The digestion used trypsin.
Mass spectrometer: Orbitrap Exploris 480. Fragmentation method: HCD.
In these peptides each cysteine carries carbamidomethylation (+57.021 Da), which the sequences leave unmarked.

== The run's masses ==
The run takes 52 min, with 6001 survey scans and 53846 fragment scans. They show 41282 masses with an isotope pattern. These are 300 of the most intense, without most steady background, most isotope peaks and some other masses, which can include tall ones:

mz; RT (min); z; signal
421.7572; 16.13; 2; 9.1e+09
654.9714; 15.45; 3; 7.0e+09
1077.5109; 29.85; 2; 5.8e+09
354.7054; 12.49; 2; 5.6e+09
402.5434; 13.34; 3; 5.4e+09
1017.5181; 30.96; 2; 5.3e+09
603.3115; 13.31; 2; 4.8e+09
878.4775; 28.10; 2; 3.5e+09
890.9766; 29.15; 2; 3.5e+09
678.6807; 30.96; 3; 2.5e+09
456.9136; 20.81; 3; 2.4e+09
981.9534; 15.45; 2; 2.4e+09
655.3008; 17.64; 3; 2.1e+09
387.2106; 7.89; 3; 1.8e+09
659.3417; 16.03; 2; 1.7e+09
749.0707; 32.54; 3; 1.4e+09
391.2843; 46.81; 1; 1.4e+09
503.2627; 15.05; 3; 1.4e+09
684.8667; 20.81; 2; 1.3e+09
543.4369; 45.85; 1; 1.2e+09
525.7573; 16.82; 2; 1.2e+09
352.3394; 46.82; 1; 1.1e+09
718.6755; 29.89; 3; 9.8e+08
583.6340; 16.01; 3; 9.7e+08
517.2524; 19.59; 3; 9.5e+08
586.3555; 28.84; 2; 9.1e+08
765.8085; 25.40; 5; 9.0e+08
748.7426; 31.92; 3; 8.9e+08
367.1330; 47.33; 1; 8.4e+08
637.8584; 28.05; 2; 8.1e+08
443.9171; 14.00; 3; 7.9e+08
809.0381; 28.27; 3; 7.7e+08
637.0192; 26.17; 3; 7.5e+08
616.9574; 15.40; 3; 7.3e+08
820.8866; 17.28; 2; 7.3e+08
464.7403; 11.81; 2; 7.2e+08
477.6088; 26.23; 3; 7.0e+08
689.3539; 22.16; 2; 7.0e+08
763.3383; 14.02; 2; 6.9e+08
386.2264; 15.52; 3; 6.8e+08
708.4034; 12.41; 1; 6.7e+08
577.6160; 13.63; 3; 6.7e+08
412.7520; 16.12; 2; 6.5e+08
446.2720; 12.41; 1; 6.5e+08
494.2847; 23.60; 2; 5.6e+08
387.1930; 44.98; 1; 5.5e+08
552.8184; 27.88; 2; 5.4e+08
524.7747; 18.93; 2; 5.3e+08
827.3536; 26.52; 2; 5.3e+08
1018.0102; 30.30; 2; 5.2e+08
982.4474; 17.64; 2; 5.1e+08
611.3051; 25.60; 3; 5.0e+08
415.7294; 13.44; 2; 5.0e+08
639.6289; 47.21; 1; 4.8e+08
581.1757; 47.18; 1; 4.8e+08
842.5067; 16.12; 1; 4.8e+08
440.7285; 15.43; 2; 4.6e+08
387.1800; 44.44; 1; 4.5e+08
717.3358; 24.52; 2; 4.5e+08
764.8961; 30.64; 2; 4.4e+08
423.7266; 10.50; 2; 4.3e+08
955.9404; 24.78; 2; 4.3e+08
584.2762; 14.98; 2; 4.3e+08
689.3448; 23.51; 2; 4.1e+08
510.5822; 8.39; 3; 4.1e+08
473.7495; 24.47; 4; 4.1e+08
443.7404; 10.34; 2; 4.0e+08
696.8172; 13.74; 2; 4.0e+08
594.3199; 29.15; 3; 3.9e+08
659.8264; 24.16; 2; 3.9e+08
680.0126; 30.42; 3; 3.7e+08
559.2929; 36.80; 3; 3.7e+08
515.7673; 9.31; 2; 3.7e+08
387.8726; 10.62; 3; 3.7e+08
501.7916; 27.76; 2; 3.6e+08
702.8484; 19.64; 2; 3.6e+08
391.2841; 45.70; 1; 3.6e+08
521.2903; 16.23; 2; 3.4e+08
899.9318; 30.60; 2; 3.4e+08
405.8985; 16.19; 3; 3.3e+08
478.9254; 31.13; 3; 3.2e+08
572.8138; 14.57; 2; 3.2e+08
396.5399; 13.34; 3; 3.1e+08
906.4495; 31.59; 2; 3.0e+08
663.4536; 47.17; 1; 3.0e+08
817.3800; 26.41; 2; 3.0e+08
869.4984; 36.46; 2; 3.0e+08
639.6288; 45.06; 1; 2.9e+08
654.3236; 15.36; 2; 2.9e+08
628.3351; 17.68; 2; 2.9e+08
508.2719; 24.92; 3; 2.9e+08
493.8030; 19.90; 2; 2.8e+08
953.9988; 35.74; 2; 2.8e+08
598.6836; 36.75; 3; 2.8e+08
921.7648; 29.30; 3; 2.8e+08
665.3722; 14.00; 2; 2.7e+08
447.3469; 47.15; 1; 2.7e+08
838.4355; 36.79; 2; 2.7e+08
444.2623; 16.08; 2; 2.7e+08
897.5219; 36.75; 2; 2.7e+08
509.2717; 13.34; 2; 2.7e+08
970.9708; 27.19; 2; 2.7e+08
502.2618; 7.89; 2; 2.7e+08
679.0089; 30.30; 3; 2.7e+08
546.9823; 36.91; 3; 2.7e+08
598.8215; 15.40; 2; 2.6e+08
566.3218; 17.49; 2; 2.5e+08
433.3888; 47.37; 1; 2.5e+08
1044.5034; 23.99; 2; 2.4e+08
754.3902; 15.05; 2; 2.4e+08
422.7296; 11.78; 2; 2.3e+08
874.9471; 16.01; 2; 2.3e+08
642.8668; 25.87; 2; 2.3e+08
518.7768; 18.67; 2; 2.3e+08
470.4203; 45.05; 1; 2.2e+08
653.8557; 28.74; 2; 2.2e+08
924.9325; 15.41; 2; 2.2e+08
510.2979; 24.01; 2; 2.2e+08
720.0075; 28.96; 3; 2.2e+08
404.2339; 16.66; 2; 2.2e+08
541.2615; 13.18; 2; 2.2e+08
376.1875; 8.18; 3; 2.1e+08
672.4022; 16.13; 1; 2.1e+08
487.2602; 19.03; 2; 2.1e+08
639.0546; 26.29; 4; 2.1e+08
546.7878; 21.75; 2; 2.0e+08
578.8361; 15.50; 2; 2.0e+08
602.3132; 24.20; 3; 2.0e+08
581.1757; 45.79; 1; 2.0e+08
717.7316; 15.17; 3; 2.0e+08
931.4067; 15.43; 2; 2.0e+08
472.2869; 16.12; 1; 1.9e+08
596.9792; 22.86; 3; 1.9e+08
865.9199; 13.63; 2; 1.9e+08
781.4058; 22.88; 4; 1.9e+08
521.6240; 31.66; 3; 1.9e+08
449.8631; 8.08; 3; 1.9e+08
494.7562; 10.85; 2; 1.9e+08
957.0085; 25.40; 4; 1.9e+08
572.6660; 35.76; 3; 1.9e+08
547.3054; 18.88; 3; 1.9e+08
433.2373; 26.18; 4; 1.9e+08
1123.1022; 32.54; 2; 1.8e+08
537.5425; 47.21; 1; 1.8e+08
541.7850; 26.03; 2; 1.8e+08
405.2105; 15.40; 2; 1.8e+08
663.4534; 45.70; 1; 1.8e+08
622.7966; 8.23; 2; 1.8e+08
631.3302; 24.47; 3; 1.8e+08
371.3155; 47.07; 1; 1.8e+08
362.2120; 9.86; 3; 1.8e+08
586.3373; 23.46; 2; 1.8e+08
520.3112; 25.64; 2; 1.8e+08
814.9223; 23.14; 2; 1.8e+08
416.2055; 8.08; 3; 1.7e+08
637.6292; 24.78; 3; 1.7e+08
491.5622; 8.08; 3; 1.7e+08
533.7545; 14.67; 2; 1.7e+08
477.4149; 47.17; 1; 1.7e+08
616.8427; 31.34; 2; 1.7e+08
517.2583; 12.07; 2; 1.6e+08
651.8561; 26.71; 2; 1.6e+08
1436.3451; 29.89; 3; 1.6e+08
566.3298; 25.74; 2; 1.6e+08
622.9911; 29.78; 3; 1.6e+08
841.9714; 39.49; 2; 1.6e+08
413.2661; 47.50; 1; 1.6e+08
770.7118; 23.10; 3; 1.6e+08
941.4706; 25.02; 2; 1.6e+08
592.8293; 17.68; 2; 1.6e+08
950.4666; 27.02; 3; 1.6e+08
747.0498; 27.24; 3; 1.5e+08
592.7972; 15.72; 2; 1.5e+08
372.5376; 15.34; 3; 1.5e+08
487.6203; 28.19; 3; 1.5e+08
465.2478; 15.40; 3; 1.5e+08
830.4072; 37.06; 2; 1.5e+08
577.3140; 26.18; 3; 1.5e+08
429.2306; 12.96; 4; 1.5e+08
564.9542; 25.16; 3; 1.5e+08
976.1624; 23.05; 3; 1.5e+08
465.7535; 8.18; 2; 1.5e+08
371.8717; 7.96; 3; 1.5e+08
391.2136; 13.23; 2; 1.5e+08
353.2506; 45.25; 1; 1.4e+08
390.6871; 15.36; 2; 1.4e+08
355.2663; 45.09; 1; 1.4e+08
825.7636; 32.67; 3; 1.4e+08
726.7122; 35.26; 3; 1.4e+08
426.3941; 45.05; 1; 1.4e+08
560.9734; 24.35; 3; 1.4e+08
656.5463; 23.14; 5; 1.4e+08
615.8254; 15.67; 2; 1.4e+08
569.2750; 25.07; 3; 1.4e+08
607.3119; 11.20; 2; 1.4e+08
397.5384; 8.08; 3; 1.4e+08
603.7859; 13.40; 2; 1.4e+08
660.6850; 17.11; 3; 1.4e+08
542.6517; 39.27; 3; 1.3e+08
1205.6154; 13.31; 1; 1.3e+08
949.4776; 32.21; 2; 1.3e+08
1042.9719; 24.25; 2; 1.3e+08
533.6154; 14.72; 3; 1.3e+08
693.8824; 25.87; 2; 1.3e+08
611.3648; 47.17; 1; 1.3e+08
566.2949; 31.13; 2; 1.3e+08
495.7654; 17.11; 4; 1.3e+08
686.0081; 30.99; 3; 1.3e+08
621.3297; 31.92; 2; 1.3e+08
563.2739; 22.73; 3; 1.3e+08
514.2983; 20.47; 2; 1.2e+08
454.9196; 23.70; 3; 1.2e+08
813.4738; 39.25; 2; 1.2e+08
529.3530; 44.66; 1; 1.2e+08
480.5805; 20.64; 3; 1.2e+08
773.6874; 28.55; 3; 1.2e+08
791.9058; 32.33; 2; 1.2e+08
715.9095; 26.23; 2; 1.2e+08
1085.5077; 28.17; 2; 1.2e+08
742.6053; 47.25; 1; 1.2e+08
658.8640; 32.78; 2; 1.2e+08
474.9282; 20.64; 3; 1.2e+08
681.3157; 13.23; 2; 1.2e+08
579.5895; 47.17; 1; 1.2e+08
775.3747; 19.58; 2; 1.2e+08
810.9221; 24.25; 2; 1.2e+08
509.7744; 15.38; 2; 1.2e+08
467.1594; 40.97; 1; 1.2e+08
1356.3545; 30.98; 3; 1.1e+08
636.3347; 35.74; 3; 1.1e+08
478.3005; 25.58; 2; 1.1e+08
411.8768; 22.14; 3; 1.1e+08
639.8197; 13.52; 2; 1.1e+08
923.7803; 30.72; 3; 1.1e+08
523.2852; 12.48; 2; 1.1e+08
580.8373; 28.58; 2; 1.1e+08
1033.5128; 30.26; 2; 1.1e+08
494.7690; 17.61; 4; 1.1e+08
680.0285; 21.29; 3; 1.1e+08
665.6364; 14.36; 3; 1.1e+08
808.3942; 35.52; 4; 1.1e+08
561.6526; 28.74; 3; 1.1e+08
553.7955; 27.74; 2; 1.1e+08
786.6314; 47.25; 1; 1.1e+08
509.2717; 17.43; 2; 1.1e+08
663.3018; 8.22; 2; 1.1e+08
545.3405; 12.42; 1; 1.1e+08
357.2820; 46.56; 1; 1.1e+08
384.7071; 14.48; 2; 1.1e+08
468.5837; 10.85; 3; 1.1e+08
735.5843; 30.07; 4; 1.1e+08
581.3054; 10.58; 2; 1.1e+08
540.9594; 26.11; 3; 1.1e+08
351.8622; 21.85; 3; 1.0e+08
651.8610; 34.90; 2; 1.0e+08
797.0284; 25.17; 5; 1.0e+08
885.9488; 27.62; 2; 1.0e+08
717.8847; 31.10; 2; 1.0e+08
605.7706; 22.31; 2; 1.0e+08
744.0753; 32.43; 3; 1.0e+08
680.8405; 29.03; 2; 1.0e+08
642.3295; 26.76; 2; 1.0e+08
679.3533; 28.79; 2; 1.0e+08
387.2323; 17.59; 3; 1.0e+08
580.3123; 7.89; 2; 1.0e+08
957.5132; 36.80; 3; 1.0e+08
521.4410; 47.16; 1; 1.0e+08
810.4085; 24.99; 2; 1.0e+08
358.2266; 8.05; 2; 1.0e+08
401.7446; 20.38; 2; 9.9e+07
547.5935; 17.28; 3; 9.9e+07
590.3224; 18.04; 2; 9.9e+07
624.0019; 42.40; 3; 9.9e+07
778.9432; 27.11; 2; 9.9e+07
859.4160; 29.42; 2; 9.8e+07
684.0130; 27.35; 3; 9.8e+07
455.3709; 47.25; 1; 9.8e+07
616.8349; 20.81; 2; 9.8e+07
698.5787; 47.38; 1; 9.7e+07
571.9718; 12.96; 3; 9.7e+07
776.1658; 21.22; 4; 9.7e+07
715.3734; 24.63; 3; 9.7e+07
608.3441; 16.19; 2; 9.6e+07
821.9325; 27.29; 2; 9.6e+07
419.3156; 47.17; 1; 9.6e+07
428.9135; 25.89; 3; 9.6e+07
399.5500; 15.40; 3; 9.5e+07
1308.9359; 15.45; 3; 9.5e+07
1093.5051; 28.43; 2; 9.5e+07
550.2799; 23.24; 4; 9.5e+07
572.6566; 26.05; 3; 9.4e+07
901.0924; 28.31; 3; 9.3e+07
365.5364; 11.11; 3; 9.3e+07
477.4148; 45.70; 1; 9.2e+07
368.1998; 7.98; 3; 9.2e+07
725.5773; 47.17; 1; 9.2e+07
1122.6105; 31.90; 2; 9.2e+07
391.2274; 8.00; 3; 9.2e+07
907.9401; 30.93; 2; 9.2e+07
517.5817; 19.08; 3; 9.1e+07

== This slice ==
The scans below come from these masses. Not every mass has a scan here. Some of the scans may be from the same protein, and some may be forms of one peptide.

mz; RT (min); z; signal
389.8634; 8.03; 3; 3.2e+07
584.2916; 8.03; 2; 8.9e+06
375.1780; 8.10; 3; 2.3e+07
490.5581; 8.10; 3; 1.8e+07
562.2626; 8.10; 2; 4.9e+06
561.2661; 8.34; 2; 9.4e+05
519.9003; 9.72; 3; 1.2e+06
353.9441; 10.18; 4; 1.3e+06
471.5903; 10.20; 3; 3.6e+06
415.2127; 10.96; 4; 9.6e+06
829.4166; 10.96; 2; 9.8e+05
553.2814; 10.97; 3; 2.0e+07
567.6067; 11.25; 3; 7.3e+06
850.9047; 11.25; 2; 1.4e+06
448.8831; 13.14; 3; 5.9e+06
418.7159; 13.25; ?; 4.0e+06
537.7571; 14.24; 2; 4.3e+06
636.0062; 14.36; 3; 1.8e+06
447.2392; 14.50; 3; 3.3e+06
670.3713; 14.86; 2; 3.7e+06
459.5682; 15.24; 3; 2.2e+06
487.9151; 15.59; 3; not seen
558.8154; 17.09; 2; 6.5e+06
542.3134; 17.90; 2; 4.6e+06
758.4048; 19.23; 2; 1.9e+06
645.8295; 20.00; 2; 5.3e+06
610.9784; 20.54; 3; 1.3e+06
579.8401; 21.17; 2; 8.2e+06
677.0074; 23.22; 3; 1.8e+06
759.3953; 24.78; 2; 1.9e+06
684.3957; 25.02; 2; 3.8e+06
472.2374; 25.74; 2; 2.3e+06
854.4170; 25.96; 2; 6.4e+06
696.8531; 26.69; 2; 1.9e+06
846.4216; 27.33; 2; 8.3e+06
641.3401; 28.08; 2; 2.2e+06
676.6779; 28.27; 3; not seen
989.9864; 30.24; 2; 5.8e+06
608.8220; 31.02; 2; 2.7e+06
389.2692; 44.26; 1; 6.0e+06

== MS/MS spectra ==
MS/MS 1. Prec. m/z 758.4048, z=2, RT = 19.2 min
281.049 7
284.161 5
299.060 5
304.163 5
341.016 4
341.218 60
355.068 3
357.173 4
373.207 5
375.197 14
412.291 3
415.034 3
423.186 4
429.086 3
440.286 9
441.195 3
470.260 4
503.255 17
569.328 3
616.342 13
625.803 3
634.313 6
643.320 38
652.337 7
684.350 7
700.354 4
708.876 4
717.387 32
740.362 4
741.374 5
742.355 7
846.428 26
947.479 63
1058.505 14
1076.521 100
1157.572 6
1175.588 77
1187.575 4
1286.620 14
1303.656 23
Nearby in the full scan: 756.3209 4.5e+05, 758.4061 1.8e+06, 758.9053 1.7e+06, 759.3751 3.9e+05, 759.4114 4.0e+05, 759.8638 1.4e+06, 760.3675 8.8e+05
ID: VLQVETETLQAER (99%)
Peaks accounted for: 304.163 y2 | 375.197 y3 | 503.255 y4 | 616.342 y5 | 717.387 y6 | 846.428 y7 | 947.479 y8 | 1076.521 y9 | 1175.588 y10 | 1303.656 y11 | 652.337 y11^2+ | 708.876 y12^2+ | 341.218 b3 | 440.286 b4 | 569.328 b5 | 700.354 y6-NH3 | 1058.505 y9-H2O | 1157.572 y10-H2O | 1286.620 y11-NH3 | 643.320 y11-H2O^2+ | 412.291 a4 | 470.260 int(LQVE)

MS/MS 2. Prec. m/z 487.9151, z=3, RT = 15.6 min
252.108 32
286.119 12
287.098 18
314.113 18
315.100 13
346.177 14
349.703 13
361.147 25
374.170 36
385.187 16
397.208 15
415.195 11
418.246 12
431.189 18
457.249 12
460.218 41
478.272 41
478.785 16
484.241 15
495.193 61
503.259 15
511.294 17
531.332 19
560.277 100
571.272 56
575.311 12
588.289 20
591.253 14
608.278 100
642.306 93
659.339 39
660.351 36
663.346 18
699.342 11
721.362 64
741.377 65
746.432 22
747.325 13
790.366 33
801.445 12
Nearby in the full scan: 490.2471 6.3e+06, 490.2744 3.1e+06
ID: NHNELIVASSYSK (99%)
Peaks accounted for: 397.208 y3 | 484.241 y4 | 571.272 y5 | 642.306 y6 | 741.377 y7 | 252.108 b2 | 495.193 b4 | 608.278 b5 | 721.362 b6 | 591.253 b5-NH3

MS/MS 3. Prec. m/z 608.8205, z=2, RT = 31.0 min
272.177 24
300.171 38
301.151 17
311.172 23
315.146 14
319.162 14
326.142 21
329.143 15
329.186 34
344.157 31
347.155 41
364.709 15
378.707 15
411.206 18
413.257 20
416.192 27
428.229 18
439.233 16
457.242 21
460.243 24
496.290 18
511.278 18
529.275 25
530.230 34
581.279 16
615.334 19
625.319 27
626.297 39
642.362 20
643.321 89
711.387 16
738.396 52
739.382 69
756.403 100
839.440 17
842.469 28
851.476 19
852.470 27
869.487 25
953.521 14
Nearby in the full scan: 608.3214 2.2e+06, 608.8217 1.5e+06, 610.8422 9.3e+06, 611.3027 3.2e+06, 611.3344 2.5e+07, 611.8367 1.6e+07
ID: QLCQIIDAQK (75%); something unlisted (25%)
Peaks accounted for: 530.230 b4 | 643.321 b5 | 756.403 b6 | 329.186 y3-NH3 | 625.319 b5-H2O | 626.297 b5-NH3 | 738.396 b6-H2O | 739.382 b6-NH3

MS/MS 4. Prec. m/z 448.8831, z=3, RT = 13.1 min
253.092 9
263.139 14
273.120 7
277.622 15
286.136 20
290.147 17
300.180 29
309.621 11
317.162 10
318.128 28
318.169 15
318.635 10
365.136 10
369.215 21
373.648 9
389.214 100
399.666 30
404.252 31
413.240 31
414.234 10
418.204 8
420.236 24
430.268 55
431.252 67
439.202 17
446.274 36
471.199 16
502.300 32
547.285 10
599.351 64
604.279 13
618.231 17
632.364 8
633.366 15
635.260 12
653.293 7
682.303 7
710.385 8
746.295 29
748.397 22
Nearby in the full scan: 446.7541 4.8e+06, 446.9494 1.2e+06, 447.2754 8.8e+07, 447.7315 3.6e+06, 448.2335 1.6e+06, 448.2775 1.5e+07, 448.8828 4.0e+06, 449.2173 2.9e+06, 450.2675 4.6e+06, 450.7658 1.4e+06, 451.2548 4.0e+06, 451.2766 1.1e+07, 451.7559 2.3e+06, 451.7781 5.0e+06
ID: AFHDM(ox)QPIVDR (99%)
Peaks accounted for: 290.147 y2 | 389.214 y3 | 502.300 y4 | 599.351 y5 | 300.180 y5^2+ | 471.199 b4 | 618.231 b5 | 309.621 b5^2+ | 746.295 b6 | 373.648 b6^2+ | 273.120 y2-NH3 | 710.385 y6-NH3 | 365.136 b6-NH3^2+

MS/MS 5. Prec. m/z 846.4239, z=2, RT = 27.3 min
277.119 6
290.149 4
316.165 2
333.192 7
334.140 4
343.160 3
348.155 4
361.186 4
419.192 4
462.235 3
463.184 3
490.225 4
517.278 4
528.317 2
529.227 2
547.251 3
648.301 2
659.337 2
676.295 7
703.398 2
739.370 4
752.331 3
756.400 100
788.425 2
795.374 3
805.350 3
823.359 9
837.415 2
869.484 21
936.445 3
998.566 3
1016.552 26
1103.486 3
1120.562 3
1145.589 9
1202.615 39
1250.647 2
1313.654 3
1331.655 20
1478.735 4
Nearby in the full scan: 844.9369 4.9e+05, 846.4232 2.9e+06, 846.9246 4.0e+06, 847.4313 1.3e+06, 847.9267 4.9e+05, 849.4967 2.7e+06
ID: AAAFEGEFIPAANIDR (99%)
Peaks accounted for: 290.149 y2 | 517.278 y4 | 659.337 y6 | 756.400 y7 | 869.484 y8 | 1016.552 y9 | 1145.589 y10 | 1202.615 y11 | 1331.655 y12 | 1478.735 y13 | 361.186 b4 | 490.225 b5 | 547.251 b6 | 676.295 b7 | 823.359 b8 | 936.445 b9 | 739.370 y7-NH3 | 1313.654 y12-H2O | 805.350 b8-H2O | 333.192 a4 | 462.235 a5 | 648.301 a7 | 837.415 prec-H2O^2+ | 277.119 int(FE) | 334.140 int(FEG) | 343.160 int(NID) | 348.155 int(AFE) | 419.192 int(AAFE) | 463.184 int(FEGE)

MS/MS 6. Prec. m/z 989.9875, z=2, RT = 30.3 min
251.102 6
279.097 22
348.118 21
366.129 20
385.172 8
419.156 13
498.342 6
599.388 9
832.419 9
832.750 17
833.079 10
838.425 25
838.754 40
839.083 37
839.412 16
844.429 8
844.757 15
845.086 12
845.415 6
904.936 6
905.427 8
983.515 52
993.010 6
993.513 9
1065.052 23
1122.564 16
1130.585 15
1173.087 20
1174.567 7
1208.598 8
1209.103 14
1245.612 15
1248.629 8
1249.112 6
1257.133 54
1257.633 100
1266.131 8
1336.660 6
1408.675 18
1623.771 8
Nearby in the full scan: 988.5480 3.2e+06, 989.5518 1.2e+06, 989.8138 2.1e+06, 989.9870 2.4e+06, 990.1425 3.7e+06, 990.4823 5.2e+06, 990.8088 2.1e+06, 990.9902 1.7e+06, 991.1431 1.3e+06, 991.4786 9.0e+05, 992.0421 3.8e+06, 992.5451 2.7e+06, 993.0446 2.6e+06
ID: ELLSQYDFPGDDTPIIR (90%)
Peaks accounted for: 498.342 y4 | 599.388 y5 | 983.515 y9 | 1130.585 y10 | 1245.612 y11 | 1408.675 y12 | 1623.771 y14

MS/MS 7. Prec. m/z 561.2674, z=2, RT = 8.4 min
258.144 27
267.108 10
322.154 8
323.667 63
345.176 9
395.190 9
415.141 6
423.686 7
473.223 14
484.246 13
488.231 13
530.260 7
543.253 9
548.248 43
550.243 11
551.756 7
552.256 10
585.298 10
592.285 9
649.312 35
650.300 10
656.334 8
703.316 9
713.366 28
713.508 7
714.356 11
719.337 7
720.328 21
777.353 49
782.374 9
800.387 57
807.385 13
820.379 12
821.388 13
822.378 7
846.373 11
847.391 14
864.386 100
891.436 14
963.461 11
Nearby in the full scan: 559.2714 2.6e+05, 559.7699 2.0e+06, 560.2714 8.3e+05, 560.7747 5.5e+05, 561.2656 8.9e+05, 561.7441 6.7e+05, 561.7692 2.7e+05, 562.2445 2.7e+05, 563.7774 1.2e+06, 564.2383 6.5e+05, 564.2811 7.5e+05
ID: SAVSGATPEM(ox)R (99%)
Peaks accounted for: 322.154 y2 | 548.248 y4 | 720.328 y6 | 777.353 y7 | 864.386 y8 | 963.461 y9 | 258.144 b3 | 345.176 b4 | 585.298 y5-CH4SO | 656.334 y6-CH4SO | 800.387 y8-CH4SO | 846.373 y8-H2O | 473.223 y9-H2O^2+ | 782.374 b9-H2O | 552.256 prec-H2O^2+

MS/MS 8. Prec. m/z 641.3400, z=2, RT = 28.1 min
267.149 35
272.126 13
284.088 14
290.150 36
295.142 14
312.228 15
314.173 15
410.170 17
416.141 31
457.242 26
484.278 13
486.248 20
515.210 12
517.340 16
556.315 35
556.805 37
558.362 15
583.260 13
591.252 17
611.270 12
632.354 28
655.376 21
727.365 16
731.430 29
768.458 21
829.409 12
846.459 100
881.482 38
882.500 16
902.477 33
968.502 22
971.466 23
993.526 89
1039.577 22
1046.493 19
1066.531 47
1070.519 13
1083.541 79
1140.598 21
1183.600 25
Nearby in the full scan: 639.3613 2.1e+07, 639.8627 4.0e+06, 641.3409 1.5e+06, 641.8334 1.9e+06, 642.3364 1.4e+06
ID: VVDSPFLDYVK (90%)
Peaks accounted for: 881.482 y7 | 968.502 y8 | 1083.541 y9 | 314.173 b3
Probably co-isolated: AAFFDVDGTLVK (2+), giving 290.150 b3 | 731.430 y7 | 846.459 y8 | 993.526 y9 | 1140.598 y10

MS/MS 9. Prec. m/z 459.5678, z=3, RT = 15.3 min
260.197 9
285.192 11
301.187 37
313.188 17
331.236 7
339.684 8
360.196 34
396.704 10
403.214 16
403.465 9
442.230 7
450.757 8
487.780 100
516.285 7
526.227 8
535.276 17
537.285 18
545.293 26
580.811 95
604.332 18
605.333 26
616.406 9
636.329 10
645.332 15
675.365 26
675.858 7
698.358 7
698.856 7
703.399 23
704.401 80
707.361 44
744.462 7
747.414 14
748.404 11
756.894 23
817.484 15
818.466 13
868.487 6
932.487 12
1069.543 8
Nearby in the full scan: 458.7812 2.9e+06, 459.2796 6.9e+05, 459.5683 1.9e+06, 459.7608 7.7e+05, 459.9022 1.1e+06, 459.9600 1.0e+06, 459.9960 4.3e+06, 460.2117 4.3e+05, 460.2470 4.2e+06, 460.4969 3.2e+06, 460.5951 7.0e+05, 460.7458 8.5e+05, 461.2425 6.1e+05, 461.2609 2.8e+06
ID: SEADARPTNFIR (90%)
Peaks accounted for: 747.414 y6 | 487.780 y8^2+ | 545.293 y9^2+ | 580.811 y10^2+ | 645.332 y11^2+ | 636.329 y11-H2O^2+

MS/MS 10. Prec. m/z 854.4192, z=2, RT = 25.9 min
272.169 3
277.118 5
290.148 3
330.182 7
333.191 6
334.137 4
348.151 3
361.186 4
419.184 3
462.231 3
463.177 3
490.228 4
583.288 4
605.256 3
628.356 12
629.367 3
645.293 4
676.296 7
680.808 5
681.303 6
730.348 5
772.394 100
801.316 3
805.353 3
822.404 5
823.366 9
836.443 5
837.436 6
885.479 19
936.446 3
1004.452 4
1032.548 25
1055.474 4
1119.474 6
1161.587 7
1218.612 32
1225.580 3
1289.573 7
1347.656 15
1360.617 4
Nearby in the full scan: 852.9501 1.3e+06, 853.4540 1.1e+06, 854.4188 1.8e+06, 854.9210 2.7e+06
ID: AAAFEGEFIP(ox)AANIDR (35%); something unlisted (65%)
Peaks accounted for: 290.148 y2 | 772.394 y7 | 885.479 y8 | 1032.548 y9 | 1161.587 y10 | 1218.612 y11 | 1347.656 y12 | 361.186 b4 | 490.228 b5 | 676.296 b7 | 823.366 b8 | 936.446 b9 | 805.353 b8-H2O | 333.191 a4 | 277.118 int(FE)

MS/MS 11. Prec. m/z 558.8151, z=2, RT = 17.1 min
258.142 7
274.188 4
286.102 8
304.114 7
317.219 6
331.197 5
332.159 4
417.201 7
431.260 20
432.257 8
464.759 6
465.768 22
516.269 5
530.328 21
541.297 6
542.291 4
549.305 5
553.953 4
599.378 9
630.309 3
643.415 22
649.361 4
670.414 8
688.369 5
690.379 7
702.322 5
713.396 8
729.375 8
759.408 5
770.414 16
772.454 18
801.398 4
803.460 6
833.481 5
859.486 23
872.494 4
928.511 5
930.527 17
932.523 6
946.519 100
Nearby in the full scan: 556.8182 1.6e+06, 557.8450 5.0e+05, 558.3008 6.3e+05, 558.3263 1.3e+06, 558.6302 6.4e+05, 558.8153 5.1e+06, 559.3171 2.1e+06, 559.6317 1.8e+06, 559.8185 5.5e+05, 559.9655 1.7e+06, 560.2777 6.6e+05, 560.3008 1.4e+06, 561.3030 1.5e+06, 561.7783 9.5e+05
ID: AVSSELVNVAK (99%)
Peaks accounted for: 317.219 y3 | 431.260 y4 | 530.328 y5 | 643.415 y6 | 772.454 y7 | 859.486 y8 | 946.519 y9 | 258.142 b3 | 928.511 y9-H2O | 464.759 y9-H2O^2+ | 286.102 int(SSE-H2O) | 304.114 int(SSE)
Probably co-isolated: DKACQVVLAQQAVSR (3+), giving 432.257 y4 | 688.369 y6 | 702.322 b6 | 759.408 y7 | 872.494 y8

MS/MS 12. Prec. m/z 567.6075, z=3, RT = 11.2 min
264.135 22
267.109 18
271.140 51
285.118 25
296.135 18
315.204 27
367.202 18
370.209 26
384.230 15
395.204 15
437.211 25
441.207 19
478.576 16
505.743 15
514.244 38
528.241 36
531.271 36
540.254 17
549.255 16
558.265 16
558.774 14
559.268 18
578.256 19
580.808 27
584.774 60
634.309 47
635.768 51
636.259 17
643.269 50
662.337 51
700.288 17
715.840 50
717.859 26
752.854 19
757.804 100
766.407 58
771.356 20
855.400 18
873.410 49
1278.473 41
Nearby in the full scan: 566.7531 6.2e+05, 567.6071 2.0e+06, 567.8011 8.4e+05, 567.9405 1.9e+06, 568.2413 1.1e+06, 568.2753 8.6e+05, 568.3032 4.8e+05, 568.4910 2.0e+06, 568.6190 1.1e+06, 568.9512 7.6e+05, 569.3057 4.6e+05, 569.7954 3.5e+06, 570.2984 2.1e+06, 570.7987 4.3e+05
ID: AAQYVASHP(ox)GEVCPAK (35%); something unlisted (65%)
Peaks accounted for: 315.204 y3 | 873.410 y8 | 437.211 y8^2+ | 505.743 y9^2+ | 549.255 y10^2+ | 584.774 y11^2+ | 634.309 y12^2+ | 715.840 y13^2+ | 271.140 b3 | 855.400 y8-H2O | 540.254 y10-H2O^2+ | 771.356 y14-NH3^2+ | 296.135 int(ASH) | 395.204 int(VASH)

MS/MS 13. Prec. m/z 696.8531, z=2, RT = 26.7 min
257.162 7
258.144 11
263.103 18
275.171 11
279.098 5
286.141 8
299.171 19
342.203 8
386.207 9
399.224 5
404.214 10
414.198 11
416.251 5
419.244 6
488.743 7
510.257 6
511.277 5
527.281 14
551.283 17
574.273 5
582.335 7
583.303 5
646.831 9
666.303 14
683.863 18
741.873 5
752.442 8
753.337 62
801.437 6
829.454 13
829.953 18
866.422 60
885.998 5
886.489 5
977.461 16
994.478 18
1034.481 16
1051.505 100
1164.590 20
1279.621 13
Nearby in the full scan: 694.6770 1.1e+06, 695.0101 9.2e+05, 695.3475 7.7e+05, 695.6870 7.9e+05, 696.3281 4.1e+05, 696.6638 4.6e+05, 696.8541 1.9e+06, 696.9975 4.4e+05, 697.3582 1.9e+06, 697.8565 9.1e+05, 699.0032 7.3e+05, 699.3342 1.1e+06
ID: LNIGELSDFEQK (99%)
Peaks accounted for: 275.171 y2 | 404.214 y3 | 551.283 y4 | 666.303 y5 | 753.337 y6 | 866.422 y7 | 1279.621 y11 | 527.281 b5 | 257.162 y2-H2O | 258.144 y2-NH3 | 386.207 y3-H2O | 977.461 y8-H2O | 1034.481 y9-H2O | 510.257 b5-NH3 | 263.103 int(DF) | 414.198 int(NIGE)

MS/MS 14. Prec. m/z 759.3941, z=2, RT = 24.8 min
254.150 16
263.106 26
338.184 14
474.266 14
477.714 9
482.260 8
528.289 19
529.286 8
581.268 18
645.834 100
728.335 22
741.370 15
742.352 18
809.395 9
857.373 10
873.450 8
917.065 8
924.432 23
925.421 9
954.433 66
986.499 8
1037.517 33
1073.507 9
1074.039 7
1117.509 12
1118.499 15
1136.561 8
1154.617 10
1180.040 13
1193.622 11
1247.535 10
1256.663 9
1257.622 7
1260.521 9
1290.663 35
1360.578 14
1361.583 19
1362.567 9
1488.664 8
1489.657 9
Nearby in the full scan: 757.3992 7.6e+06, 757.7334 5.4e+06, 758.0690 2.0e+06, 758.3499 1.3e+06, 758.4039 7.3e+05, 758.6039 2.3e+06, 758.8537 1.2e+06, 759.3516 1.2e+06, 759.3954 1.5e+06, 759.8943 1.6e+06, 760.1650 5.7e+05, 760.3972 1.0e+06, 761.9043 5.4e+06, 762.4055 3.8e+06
ID: INPGVLDEEAYGLK (90%)
Peaks accounted for: 809.395 y7 | 924.432 y8 | 1037.517 y9 | 1193.622 y11 | 1290.663 y12 | 645.834 y12^2+ | 254.150 int(PGV) | 482.260 int(PGVLD)
Probably co-isolated: AVITQCPHCFNTIKNEYPEFGGEYR (4+), giving 338.184 y2 | 581.268 y5 | 728.335 y6 | 954.433 y8 | 1360.578 y11

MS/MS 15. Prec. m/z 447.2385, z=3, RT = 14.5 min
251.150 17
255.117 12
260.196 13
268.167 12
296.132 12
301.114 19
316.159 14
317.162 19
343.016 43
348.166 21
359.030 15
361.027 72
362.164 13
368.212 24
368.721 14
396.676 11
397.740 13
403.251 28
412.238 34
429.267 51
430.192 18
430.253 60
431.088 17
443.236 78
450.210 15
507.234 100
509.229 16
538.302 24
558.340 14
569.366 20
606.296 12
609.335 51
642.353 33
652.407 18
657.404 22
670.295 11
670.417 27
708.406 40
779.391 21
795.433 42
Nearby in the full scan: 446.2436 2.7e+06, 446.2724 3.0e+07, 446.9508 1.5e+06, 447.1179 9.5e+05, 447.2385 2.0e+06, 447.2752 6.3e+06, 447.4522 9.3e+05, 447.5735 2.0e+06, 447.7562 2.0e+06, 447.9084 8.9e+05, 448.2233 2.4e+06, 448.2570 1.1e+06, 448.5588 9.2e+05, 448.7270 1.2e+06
ID: KIIVDTYGGM(ox)AR (90%)
Peaks accounted for: 450.210 y4 | 507.234 y5 | 670.295 y6 | 606.296 y11^2+ | 569.366 b5 | 670.417 b6 | 443.236 y5-CH4SO | 652.407 b6-H2O

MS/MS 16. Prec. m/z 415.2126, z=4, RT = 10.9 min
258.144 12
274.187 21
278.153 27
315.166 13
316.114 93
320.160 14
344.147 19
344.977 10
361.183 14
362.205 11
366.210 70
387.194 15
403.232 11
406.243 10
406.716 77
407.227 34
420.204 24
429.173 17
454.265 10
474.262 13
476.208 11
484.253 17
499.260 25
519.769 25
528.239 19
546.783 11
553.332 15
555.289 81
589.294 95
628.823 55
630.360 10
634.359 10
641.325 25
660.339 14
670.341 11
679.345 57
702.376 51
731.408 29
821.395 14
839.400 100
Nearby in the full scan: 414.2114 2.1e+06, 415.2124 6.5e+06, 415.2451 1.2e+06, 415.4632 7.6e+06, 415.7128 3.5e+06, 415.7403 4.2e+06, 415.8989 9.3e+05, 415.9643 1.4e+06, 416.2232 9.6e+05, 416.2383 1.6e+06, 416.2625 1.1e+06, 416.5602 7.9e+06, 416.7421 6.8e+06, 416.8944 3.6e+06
ID: SGGVTFAAKPQDHSQK (99%)
Peaks accounted for: 362.205 y3 | 499.260 y4 | 839.400 y7 | 420.204 y7^2+ | 484.253 y8^2+ | 519.769 y9^2+ | 555.289 y10^2+ | 628.823 y11^2+ | 679.345 y12^2+ | 258.144 y2-NH3 | 821.395 y7-H2O | 546.783 y10-NH3^2+ | 670.341 y12-H2O^2+ | 315.166 int(GGVT) | 320.160 int(TFA)

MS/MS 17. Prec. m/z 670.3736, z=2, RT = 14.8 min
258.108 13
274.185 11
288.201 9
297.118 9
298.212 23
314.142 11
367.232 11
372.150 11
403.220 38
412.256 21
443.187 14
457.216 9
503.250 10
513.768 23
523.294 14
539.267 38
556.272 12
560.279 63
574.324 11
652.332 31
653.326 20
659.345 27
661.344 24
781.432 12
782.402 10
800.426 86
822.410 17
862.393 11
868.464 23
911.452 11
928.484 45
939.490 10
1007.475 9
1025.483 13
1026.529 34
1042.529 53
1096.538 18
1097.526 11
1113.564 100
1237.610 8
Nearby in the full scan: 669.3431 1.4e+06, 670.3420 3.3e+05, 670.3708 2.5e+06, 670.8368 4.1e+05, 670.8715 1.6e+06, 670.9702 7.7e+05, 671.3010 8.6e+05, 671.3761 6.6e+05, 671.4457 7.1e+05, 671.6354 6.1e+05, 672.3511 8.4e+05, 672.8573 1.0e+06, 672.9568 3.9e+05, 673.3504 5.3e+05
ID: LLANQEPGTQIR (90%)
Peaks accounted for: 288.201 y2 | 800.426 y7 | 928.484 y8 | 1042.529 y9 | 1113.564 y10 | 298.212 b3 | 412.256 b4 | 911.452 y8-NH3 | 1096.538 y10-NH3 | 652.332 b6-NH3 | 258.108 int(QE) | 372.150 int(NQE) | 443.187 int(ANQE)

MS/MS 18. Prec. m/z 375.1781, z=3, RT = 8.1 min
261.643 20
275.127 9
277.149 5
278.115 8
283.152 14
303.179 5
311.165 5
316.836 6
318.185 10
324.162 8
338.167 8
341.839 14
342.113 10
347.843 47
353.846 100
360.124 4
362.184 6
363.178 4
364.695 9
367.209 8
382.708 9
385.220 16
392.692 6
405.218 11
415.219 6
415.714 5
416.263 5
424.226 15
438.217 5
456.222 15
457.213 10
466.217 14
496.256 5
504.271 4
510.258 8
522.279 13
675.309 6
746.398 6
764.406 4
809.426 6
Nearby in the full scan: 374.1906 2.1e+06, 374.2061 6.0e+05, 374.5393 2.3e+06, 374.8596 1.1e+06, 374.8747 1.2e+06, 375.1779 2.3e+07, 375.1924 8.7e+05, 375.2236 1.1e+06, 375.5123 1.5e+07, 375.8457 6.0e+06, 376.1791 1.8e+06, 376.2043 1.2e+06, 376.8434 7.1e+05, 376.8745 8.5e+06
ID: (pyro)-QTM(ox)EIHHTK (99%)
Peaks accounted for: 385.220 y3 | 522.279 y4 | 261.643 y4^2+ | 318.185 y5^2+ | 764.406 y6 | 382.708 y6^2+ | 456.222 y7^2+ | 338.167 y8^3+ | 360.124 b3 | 367.209 y3-H2O | 504.271 y4-H2O | 746.398 y6-H2O | 424.226 y7-CH4SO^2+ | 342.113 b3-H2O | 675.309 b6-CH4SO | 353.846 prec-CH4SO^3+

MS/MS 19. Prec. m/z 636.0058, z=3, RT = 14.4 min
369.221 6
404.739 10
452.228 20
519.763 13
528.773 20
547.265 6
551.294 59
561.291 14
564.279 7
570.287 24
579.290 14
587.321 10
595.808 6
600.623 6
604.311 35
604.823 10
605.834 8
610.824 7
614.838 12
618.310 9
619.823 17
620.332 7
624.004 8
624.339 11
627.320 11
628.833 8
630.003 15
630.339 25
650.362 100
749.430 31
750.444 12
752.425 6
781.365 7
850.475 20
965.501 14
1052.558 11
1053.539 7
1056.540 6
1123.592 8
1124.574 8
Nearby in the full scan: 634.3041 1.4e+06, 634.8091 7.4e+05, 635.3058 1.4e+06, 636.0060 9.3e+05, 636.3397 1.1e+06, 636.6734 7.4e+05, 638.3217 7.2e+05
ID: EGSGKKPVASDTVVVNYR (99%)
Peaks accounted for: 452.228 y3 | 551.294 y4 | 650.362 y5 | 749.430 y6 | 850.475 y7 | 965.501 y8 | 1052.558 y9 | 1123.592 y10 | 587.321 b6 | 1056.540 b11 | 528.773 b11^2+ | 579.290 b12^2+ | 628.833 b13^2+ | 570.287 b6-NH3 | 519.763 b11-H2O^2+ | 619.823 b13-H2O^2+ | 630.003 prec-H2O^3+ | 630.339 prec-NH3^3+

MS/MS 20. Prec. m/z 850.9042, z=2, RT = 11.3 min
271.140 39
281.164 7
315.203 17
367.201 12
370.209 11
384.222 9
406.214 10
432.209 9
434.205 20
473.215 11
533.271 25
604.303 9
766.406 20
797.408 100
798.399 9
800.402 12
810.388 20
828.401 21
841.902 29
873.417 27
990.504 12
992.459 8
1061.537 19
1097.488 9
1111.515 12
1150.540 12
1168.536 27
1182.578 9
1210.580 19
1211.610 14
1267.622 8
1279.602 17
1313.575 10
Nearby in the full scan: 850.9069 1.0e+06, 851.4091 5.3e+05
ID: AAQYVASHPGEVCP(ox)AK (25%); AAQYVASHP(ox)GEVCPAK (15%); something unlisted (60%)
These differ only in where the modification sits.
Peaks accounted for under the best match: 873.417 y8 | 1097.488 y10 | 1168.536 y11 | 1267.622 y12 | 271.140 b3 | 434.205 b4 | 533.271 b5 | 604.303 b6 | 828.401 b8 | 1111.515 b11 | 1210.580 b12 | 473.215 y4-H2O | 992.459 y9-H2O | 1150.540 y11-H2O | 810.388 b8-H2O | 800.402 a8 | 841.902 prec-H2O^2+

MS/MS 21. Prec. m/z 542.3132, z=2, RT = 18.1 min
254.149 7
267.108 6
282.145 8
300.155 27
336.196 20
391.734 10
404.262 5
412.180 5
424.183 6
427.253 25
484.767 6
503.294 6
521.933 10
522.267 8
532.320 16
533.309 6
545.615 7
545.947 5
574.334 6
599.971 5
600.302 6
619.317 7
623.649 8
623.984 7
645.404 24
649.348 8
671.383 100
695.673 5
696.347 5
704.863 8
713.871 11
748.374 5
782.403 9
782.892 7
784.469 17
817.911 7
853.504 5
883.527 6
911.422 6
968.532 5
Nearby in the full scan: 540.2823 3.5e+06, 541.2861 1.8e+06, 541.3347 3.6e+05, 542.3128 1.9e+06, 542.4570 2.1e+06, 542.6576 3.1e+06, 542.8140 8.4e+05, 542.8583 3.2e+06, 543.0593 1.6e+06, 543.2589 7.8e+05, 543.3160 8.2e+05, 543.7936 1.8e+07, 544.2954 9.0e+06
ID: EAVLPAAVSAR (99%)
Peaks accounted for: 503.294 y5 | 574.334 y6 | 671.383 y7 | 336.196 y7^2+ | 784.469 y8 | 300.155 b3 | 282.145 b3-H2O | 533.309 prec-H2O^2+

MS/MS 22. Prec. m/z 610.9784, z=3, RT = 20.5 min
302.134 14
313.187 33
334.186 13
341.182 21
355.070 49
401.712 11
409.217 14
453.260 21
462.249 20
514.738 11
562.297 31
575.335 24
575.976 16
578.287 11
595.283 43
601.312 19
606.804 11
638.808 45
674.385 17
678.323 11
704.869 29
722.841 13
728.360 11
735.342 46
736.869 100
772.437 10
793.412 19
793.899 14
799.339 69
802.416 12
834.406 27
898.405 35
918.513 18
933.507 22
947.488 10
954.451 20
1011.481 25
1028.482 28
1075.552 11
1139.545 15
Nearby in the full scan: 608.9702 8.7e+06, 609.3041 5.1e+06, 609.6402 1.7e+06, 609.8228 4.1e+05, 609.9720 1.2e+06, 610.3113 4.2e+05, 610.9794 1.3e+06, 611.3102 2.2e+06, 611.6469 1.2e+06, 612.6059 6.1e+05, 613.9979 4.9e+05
ID: SGTLPVHQIVGM(ox)GEAYR (99%)
Peaks accounted for: 409.217 y3 | 595.283 y5 | 799.339 y7 | 898.405 y8 | 1011.481 y9 | 1139.545 y10 | 638.808 y11^2+ | 736.869 y13^2+ | 793.412 y14^2+ | 933.507 b9 | 678.323 y6-CH4SO | 735.342 y7-CH4SO | 834.406 y8-CH4SO | 947.488 y9-CH4SO | 1075.552 y10-CH4SO | 606.804 y11-CH4SO^2+ | 704.869 y13-CH4SO^2+ | 728.360 y13-NH3^2+ | 341.182 b4-H2O | 802.416 b8-H2O | 401.712 b8-H2O^2+ | 334.186 int(PVH)

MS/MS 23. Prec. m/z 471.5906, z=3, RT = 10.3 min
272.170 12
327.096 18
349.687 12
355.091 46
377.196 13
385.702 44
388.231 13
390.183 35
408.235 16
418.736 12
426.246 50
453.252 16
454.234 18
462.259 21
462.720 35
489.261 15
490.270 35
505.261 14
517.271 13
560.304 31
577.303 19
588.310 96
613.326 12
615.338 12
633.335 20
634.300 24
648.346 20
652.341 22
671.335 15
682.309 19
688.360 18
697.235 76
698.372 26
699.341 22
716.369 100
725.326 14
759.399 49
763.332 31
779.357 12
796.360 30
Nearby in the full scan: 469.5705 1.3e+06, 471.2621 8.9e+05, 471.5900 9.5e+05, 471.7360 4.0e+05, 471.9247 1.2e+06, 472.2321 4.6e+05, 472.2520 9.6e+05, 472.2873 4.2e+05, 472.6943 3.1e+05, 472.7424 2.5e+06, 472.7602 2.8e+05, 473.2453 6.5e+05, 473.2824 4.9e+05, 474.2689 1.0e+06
ID: VKHAVTEASPM(ox)VK (90%)
Peaks accounted for: 490.270 y4 | 577.303 y5 | 648.346 y6 | 489.261 y9^2+ | 418.736 b8^2+ | 462.259 b9^2+ | 453.252 b9-H2O^2+

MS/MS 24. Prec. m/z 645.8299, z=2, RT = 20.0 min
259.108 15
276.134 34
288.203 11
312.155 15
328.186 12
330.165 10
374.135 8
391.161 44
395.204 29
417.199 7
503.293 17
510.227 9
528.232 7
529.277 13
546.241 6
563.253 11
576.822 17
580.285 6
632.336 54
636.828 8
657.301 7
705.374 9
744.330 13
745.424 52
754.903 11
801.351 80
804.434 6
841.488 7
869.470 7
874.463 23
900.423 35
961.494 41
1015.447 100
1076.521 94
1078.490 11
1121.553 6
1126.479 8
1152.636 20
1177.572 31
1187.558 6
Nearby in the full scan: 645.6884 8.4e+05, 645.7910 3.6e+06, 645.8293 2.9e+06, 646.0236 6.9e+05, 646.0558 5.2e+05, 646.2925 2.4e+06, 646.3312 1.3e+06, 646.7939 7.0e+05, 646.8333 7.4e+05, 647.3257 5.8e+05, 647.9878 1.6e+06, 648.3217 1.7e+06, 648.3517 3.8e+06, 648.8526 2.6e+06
ID: LTDSEIENTLR (99%)
Peaks accounted for: 288.203 y2 | 503.293 y4 | 632.336 y5 | 745.424 y6 | 874.463 y7 | 961.494 y8 | 1076.521 y9 | 1177.572 y10 | 330.165 b3 | 417.199 b4 | 546.241 b5 | 580.285 y10-H2O^2+ | 312.155 b3-H2O | 528.232 b5-H2O | 636.828 prec-H2O^2+

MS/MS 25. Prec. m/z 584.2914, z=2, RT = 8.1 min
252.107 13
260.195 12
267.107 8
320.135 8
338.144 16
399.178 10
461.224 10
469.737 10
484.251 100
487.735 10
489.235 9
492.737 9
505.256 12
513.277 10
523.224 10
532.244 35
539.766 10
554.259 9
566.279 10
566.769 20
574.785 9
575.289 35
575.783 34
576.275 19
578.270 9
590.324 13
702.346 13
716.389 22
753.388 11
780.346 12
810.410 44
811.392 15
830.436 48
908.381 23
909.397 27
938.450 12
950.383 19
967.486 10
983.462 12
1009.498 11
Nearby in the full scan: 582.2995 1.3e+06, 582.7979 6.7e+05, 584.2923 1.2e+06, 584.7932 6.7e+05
ID: AEHNAEQQIK (99%)
Peaks accounted for: 260.195 y2 | 716.389 y6 | 830.436 y7 | 967.486 y8 | 484.251 y8^2+ | 338.144 b3 | 523.224 b5 | 908.381 b8 | 539.766 y9-H2O^2+ | 320.135 b3-H2O | 575.289 prec-H2O^2+ | 252.107 int(HN) | 267.107 int(EH)

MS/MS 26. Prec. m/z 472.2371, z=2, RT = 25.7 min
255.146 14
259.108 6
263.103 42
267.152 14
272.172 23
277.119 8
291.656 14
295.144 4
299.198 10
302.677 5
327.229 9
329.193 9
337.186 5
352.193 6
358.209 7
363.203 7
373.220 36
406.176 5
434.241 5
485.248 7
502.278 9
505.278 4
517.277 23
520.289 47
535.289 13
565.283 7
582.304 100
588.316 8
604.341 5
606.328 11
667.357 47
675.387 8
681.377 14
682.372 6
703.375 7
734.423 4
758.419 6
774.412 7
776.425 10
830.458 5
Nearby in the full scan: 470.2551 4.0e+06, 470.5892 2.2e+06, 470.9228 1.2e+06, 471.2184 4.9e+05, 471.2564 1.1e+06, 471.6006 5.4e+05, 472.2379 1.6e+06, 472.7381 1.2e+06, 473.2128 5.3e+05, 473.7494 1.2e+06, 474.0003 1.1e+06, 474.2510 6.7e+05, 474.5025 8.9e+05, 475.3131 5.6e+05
ID: EFFFTPR (80%); something unlisted (20%)
Source protein: Uncharacterized protein (MXAN_4211, Q1D4N7), if the peptide is right
Peaks accounted for: 272.172 y2 | 373.220 y3 | 520.289 y4 | 667.357 y5 | 277.119 b2 | 255.146 y2-NH3 | 502.278 y4-H2O | 259.108 b2-H2O | 406.176 b3-H2O

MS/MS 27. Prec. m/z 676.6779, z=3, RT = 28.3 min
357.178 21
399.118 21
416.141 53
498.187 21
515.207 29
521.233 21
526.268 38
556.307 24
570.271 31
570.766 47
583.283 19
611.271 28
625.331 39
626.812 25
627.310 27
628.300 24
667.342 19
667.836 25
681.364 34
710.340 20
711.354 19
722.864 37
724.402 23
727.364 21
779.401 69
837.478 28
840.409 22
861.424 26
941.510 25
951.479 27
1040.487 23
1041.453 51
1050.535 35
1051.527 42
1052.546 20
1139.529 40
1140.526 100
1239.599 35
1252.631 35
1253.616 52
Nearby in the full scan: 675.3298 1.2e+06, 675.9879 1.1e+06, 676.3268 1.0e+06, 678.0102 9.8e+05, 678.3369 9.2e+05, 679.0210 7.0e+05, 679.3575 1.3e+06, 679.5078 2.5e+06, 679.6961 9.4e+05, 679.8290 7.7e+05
ID: DQLNPGEYGLFLGTAHPAK (90%)
Peaks accounted for: 681.364 y7 | 941.510 y9 | 556.307 y11^2+ | 779.401 y15^2+ | 357.178 b3

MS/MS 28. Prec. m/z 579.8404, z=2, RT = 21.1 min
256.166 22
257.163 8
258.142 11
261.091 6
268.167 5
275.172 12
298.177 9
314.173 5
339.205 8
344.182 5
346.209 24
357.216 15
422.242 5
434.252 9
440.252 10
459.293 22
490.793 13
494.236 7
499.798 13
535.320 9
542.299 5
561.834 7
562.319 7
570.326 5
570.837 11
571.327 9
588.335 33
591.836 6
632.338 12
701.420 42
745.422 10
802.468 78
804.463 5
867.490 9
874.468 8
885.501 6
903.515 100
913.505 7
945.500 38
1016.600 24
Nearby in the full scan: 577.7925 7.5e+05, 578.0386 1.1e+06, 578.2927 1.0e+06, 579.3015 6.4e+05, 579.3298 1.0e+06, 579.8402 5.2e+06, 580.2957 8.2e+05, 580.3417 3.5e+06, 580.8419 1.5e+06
ID: AALTTLELAQK (99%)
Peaks accounted for: 275.172 y2 | 346.209 y3 | 459.293 y4 | 588.335 y5 | 701.420 y6 | 802.468 y7 | 903.515 y8 | 1016.600 y9 | 256.166 b3 | 357.216 b4 | 257.163 y2-H2O | 258.142 y2-NH3 | 570.326 y5-H2O | 885.501 y8-H2O | 499.798 y9-H2O^2+ | 535.320 y10-H2O^2+ | 339.205 b4-H2O | 440.252 b5-H2O | 570.837 prec-H2O^2+ | 571.327 prec-NH3^2+ | 314.173 int(ELA) | 344.182 int(TLE)

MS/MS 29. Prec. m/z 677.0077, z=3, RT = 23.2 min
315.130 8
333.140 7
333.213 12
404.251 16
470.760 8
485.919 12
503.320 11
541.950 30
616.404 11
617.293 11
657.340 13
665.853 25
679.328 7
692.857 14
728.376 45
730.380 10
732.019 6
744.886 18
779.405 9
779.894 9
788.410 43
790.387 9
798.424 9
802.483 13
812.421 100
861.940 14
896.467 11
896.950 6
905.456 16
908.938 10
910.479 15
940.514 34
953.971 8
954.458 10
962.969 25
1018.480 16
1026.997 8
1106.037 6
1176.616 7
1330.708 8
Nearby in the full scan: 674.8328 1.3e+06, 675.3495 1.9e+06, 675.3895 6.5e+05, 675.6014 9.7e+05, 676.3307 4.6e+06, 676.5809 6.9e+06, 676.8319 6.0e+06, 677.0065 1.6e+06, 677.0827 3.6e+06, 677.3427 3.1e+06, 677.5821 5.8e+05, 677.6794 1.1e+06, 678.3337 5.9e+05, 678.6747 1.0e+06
ID: LVEYHQM(ox)TAPLIGYYSK (90%)
Peaks accounted for: 617.293 y5 | 730.380 y6 | 940.514 y8 | 470.760 y8^2+ | 908.938 y15^2+ | 1018.480 b8

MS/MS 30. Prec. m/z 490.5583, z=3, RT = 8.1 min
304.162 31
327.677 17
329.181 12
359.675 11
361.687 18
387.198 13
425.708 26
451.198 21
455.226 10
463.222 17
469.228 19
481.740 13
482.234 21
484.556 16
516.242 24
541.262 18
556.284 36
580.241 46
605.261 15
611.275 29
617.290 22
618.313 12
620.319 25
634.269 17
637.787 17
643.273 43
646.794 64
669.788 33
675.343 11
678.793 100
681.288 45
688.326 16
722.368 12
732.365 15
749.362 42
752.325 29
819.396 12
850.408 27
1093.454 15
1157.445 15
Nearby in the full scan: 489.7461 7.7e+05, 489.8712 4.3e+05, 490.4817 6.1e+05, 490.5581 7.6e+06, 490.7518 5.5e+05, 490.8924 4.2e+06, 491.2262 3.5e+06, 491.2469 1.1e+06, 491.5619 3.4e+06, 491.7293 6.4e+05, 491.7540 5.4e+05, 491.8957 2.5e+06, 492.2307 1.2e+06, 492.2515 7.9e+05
ID: IAKEEM(ox)ETEM(ox)AR (90%)
Peaks accounted for: 752.325 y6 | 1157.445 y9 | 643.273 y10^2+ | 678.793 y11^2+ | 359.675 b6^2+ | 688.326 y6-CH4SO | 1093.454 y9-CH4SO | 611.275 y10-CH4SO^2+ | 634.269 y10-H2O^2+ | 646.794 y11-CH4SO^2+ | 669.788 y11-H2O^2+ | 469.228 prec-CH4SO^3+ | 484.556 prec-H2O^3+ | 329.181 int(AKE)

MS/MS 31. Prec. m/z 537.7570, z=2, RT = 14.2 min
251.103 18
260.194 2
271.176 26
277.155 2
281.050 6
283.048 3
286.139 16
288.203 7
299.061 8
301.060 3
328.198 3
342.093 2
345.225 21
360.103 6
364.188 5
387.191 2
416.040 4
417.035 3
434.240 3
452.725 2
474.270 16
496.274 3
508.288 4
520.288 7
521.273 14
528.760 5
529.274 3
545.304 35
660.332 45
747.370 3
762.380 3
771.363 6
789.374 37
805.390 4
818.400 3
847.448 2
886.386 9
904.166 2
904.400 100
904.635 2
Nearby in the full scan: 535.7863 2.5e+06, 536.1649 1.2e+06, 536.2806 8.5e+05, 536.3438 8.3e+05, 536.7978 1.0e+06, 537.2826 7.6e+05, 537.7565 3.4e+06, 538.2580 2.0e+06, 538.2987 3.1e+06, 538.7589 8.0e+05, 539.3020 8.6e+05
ID: GLN(deam)EDAEGLR (99%)
Peaks accounted for: 288.203 y2 | 345.225 y3 | 474.270 y4 | 545.304 y5 | 660.332 y6 | 789.374 y7 | 904.400 y8 | 286.139 b3 | 271.176 y2-NH3 | 328.198 y3-NH3 | 771.363 y7-H2O | 886.386 y8-H2O | 342.093 int(N(deam)ED-H2O) | 360.103 int(N(deam)ED)

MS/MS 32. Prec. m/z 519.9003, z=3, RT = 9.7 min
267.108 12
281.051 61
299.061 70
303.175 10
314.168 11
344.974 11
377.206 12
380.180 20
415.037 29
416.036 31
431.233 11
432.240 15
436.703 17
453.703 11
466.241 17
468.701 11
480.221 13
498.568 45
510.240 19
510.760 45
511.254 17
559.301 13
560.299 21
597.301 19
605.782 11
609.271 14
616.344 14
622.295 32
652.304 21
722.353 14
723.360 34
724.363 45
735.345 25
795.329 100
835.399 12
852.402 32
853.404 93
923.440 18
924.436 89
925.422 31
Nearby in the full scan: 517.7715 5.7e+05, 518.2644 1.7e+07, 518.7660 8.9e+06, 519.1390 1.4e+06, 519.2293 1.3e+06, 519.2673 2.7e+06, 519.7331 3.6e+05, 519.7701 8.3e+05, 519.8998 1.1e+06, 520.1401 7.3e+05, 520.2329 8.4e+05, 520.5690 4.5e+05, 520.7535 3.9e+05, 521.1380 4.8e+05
ID: HEQGAVHM(ox)ADGYAR (90%)
Peaks accounted for: 466.241 y4 | 652.304 y6 | 468.701 y8^2+ | 267.108 b2 | 622.295 b6 | 380.180 b7^2+ | 453.703 b8^2+ | 735.345 y7-CH4SO | 436.703 y8-CH4SO^2+ | 498.568 prec-CH4SO^3+

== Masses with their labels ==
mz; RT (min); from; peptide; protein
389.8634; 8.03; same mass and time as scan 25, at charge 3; AEHNAEQQIK; -
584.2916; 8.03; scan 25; AEHNAEQQIK; -
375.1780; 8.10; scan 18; (pyro)-QTM(ox)EIHHTK; -
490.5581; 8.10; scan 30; IAKEEM(ox)ETEM(ox)AR; -
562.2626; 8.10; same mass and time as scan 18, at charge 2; (pyro)-QTM(ox)EIHHTK; -
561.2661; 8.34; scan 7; SAVSGATPEM(ox)R; -
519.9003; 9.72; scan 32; HEQGAVHM(ox)ADGYAR; -
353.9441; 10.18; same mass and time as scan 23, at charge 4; VKHAVTEASPM(ox)VK; -
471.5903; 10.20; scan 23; VKHAVTEASPM(ox)VK; -
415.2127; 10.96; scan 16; SGGVTFAAKPQDHSQK; -
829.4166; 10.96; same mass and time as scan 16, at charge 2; SGGVTFAAKPQDHSQK; -
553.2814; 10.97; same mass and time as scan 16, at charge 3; SGGVTFAAKPQDHSQK; -
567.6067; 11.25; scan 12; AAQYVASHP(ox)GEVCPAK (only a guess); -
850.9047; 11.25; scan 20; AAQYVASHPGEVCP(ox)AK (only a guess); -
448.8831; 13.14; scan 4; AFHDM(ox)QPIVDR; -
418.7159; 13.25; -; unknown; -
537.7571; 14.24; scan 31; GLN(deam)EDAEGLR; -
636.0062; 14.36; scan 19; EGSGKKPVASDTVVVNYR; -
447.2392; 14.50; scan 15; KIIVDTYGGM(ox)AR; -
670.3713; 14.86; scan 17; LLANQEPGTQIR; -
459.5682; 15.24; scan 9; SEADARPTNFIR; -
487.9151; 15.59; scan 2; NHNELIVASSYSK; -
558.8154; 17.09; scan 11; AVSSELVNVAK; -
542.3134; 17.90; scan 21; EAVLPAAVSAR; -
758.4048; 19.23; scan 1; VLQVETETLQAER; -
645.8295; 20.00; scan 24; LTDSEIENTLR; -
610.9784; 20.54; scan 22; SGTLPVHQIVGM(ox)GEAYR; -
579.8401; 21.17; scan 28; AALTTLELAQK; -
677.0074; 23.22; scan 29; LVEYHQM(ox)TAPLIGYYSK; -
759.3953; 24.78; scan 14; INPGVLDEEAYGLK; -
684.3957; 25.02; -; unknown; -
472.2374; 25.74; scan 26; EFFFTPR (uncertain); Uncharacterized protein (Q1D4N7), if the peptide is right
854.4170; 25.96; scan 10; AAAFEGEFIP(ox)AANIDR (only a guess); -
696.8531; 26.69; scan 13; LNIGELSDFEQK; -
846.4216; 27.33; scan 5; AAAFEGEFIPAANIDR; -
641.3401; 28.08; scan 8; VVDSPFLDYVK; -
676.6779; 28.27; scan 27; DQLNPGEYGLFLGTAHPAK; -
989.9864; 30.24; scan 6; ELLSQYDFPGDDTPIIR; -
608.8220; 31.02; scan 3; QLCQIIDAQK (uncertain); -
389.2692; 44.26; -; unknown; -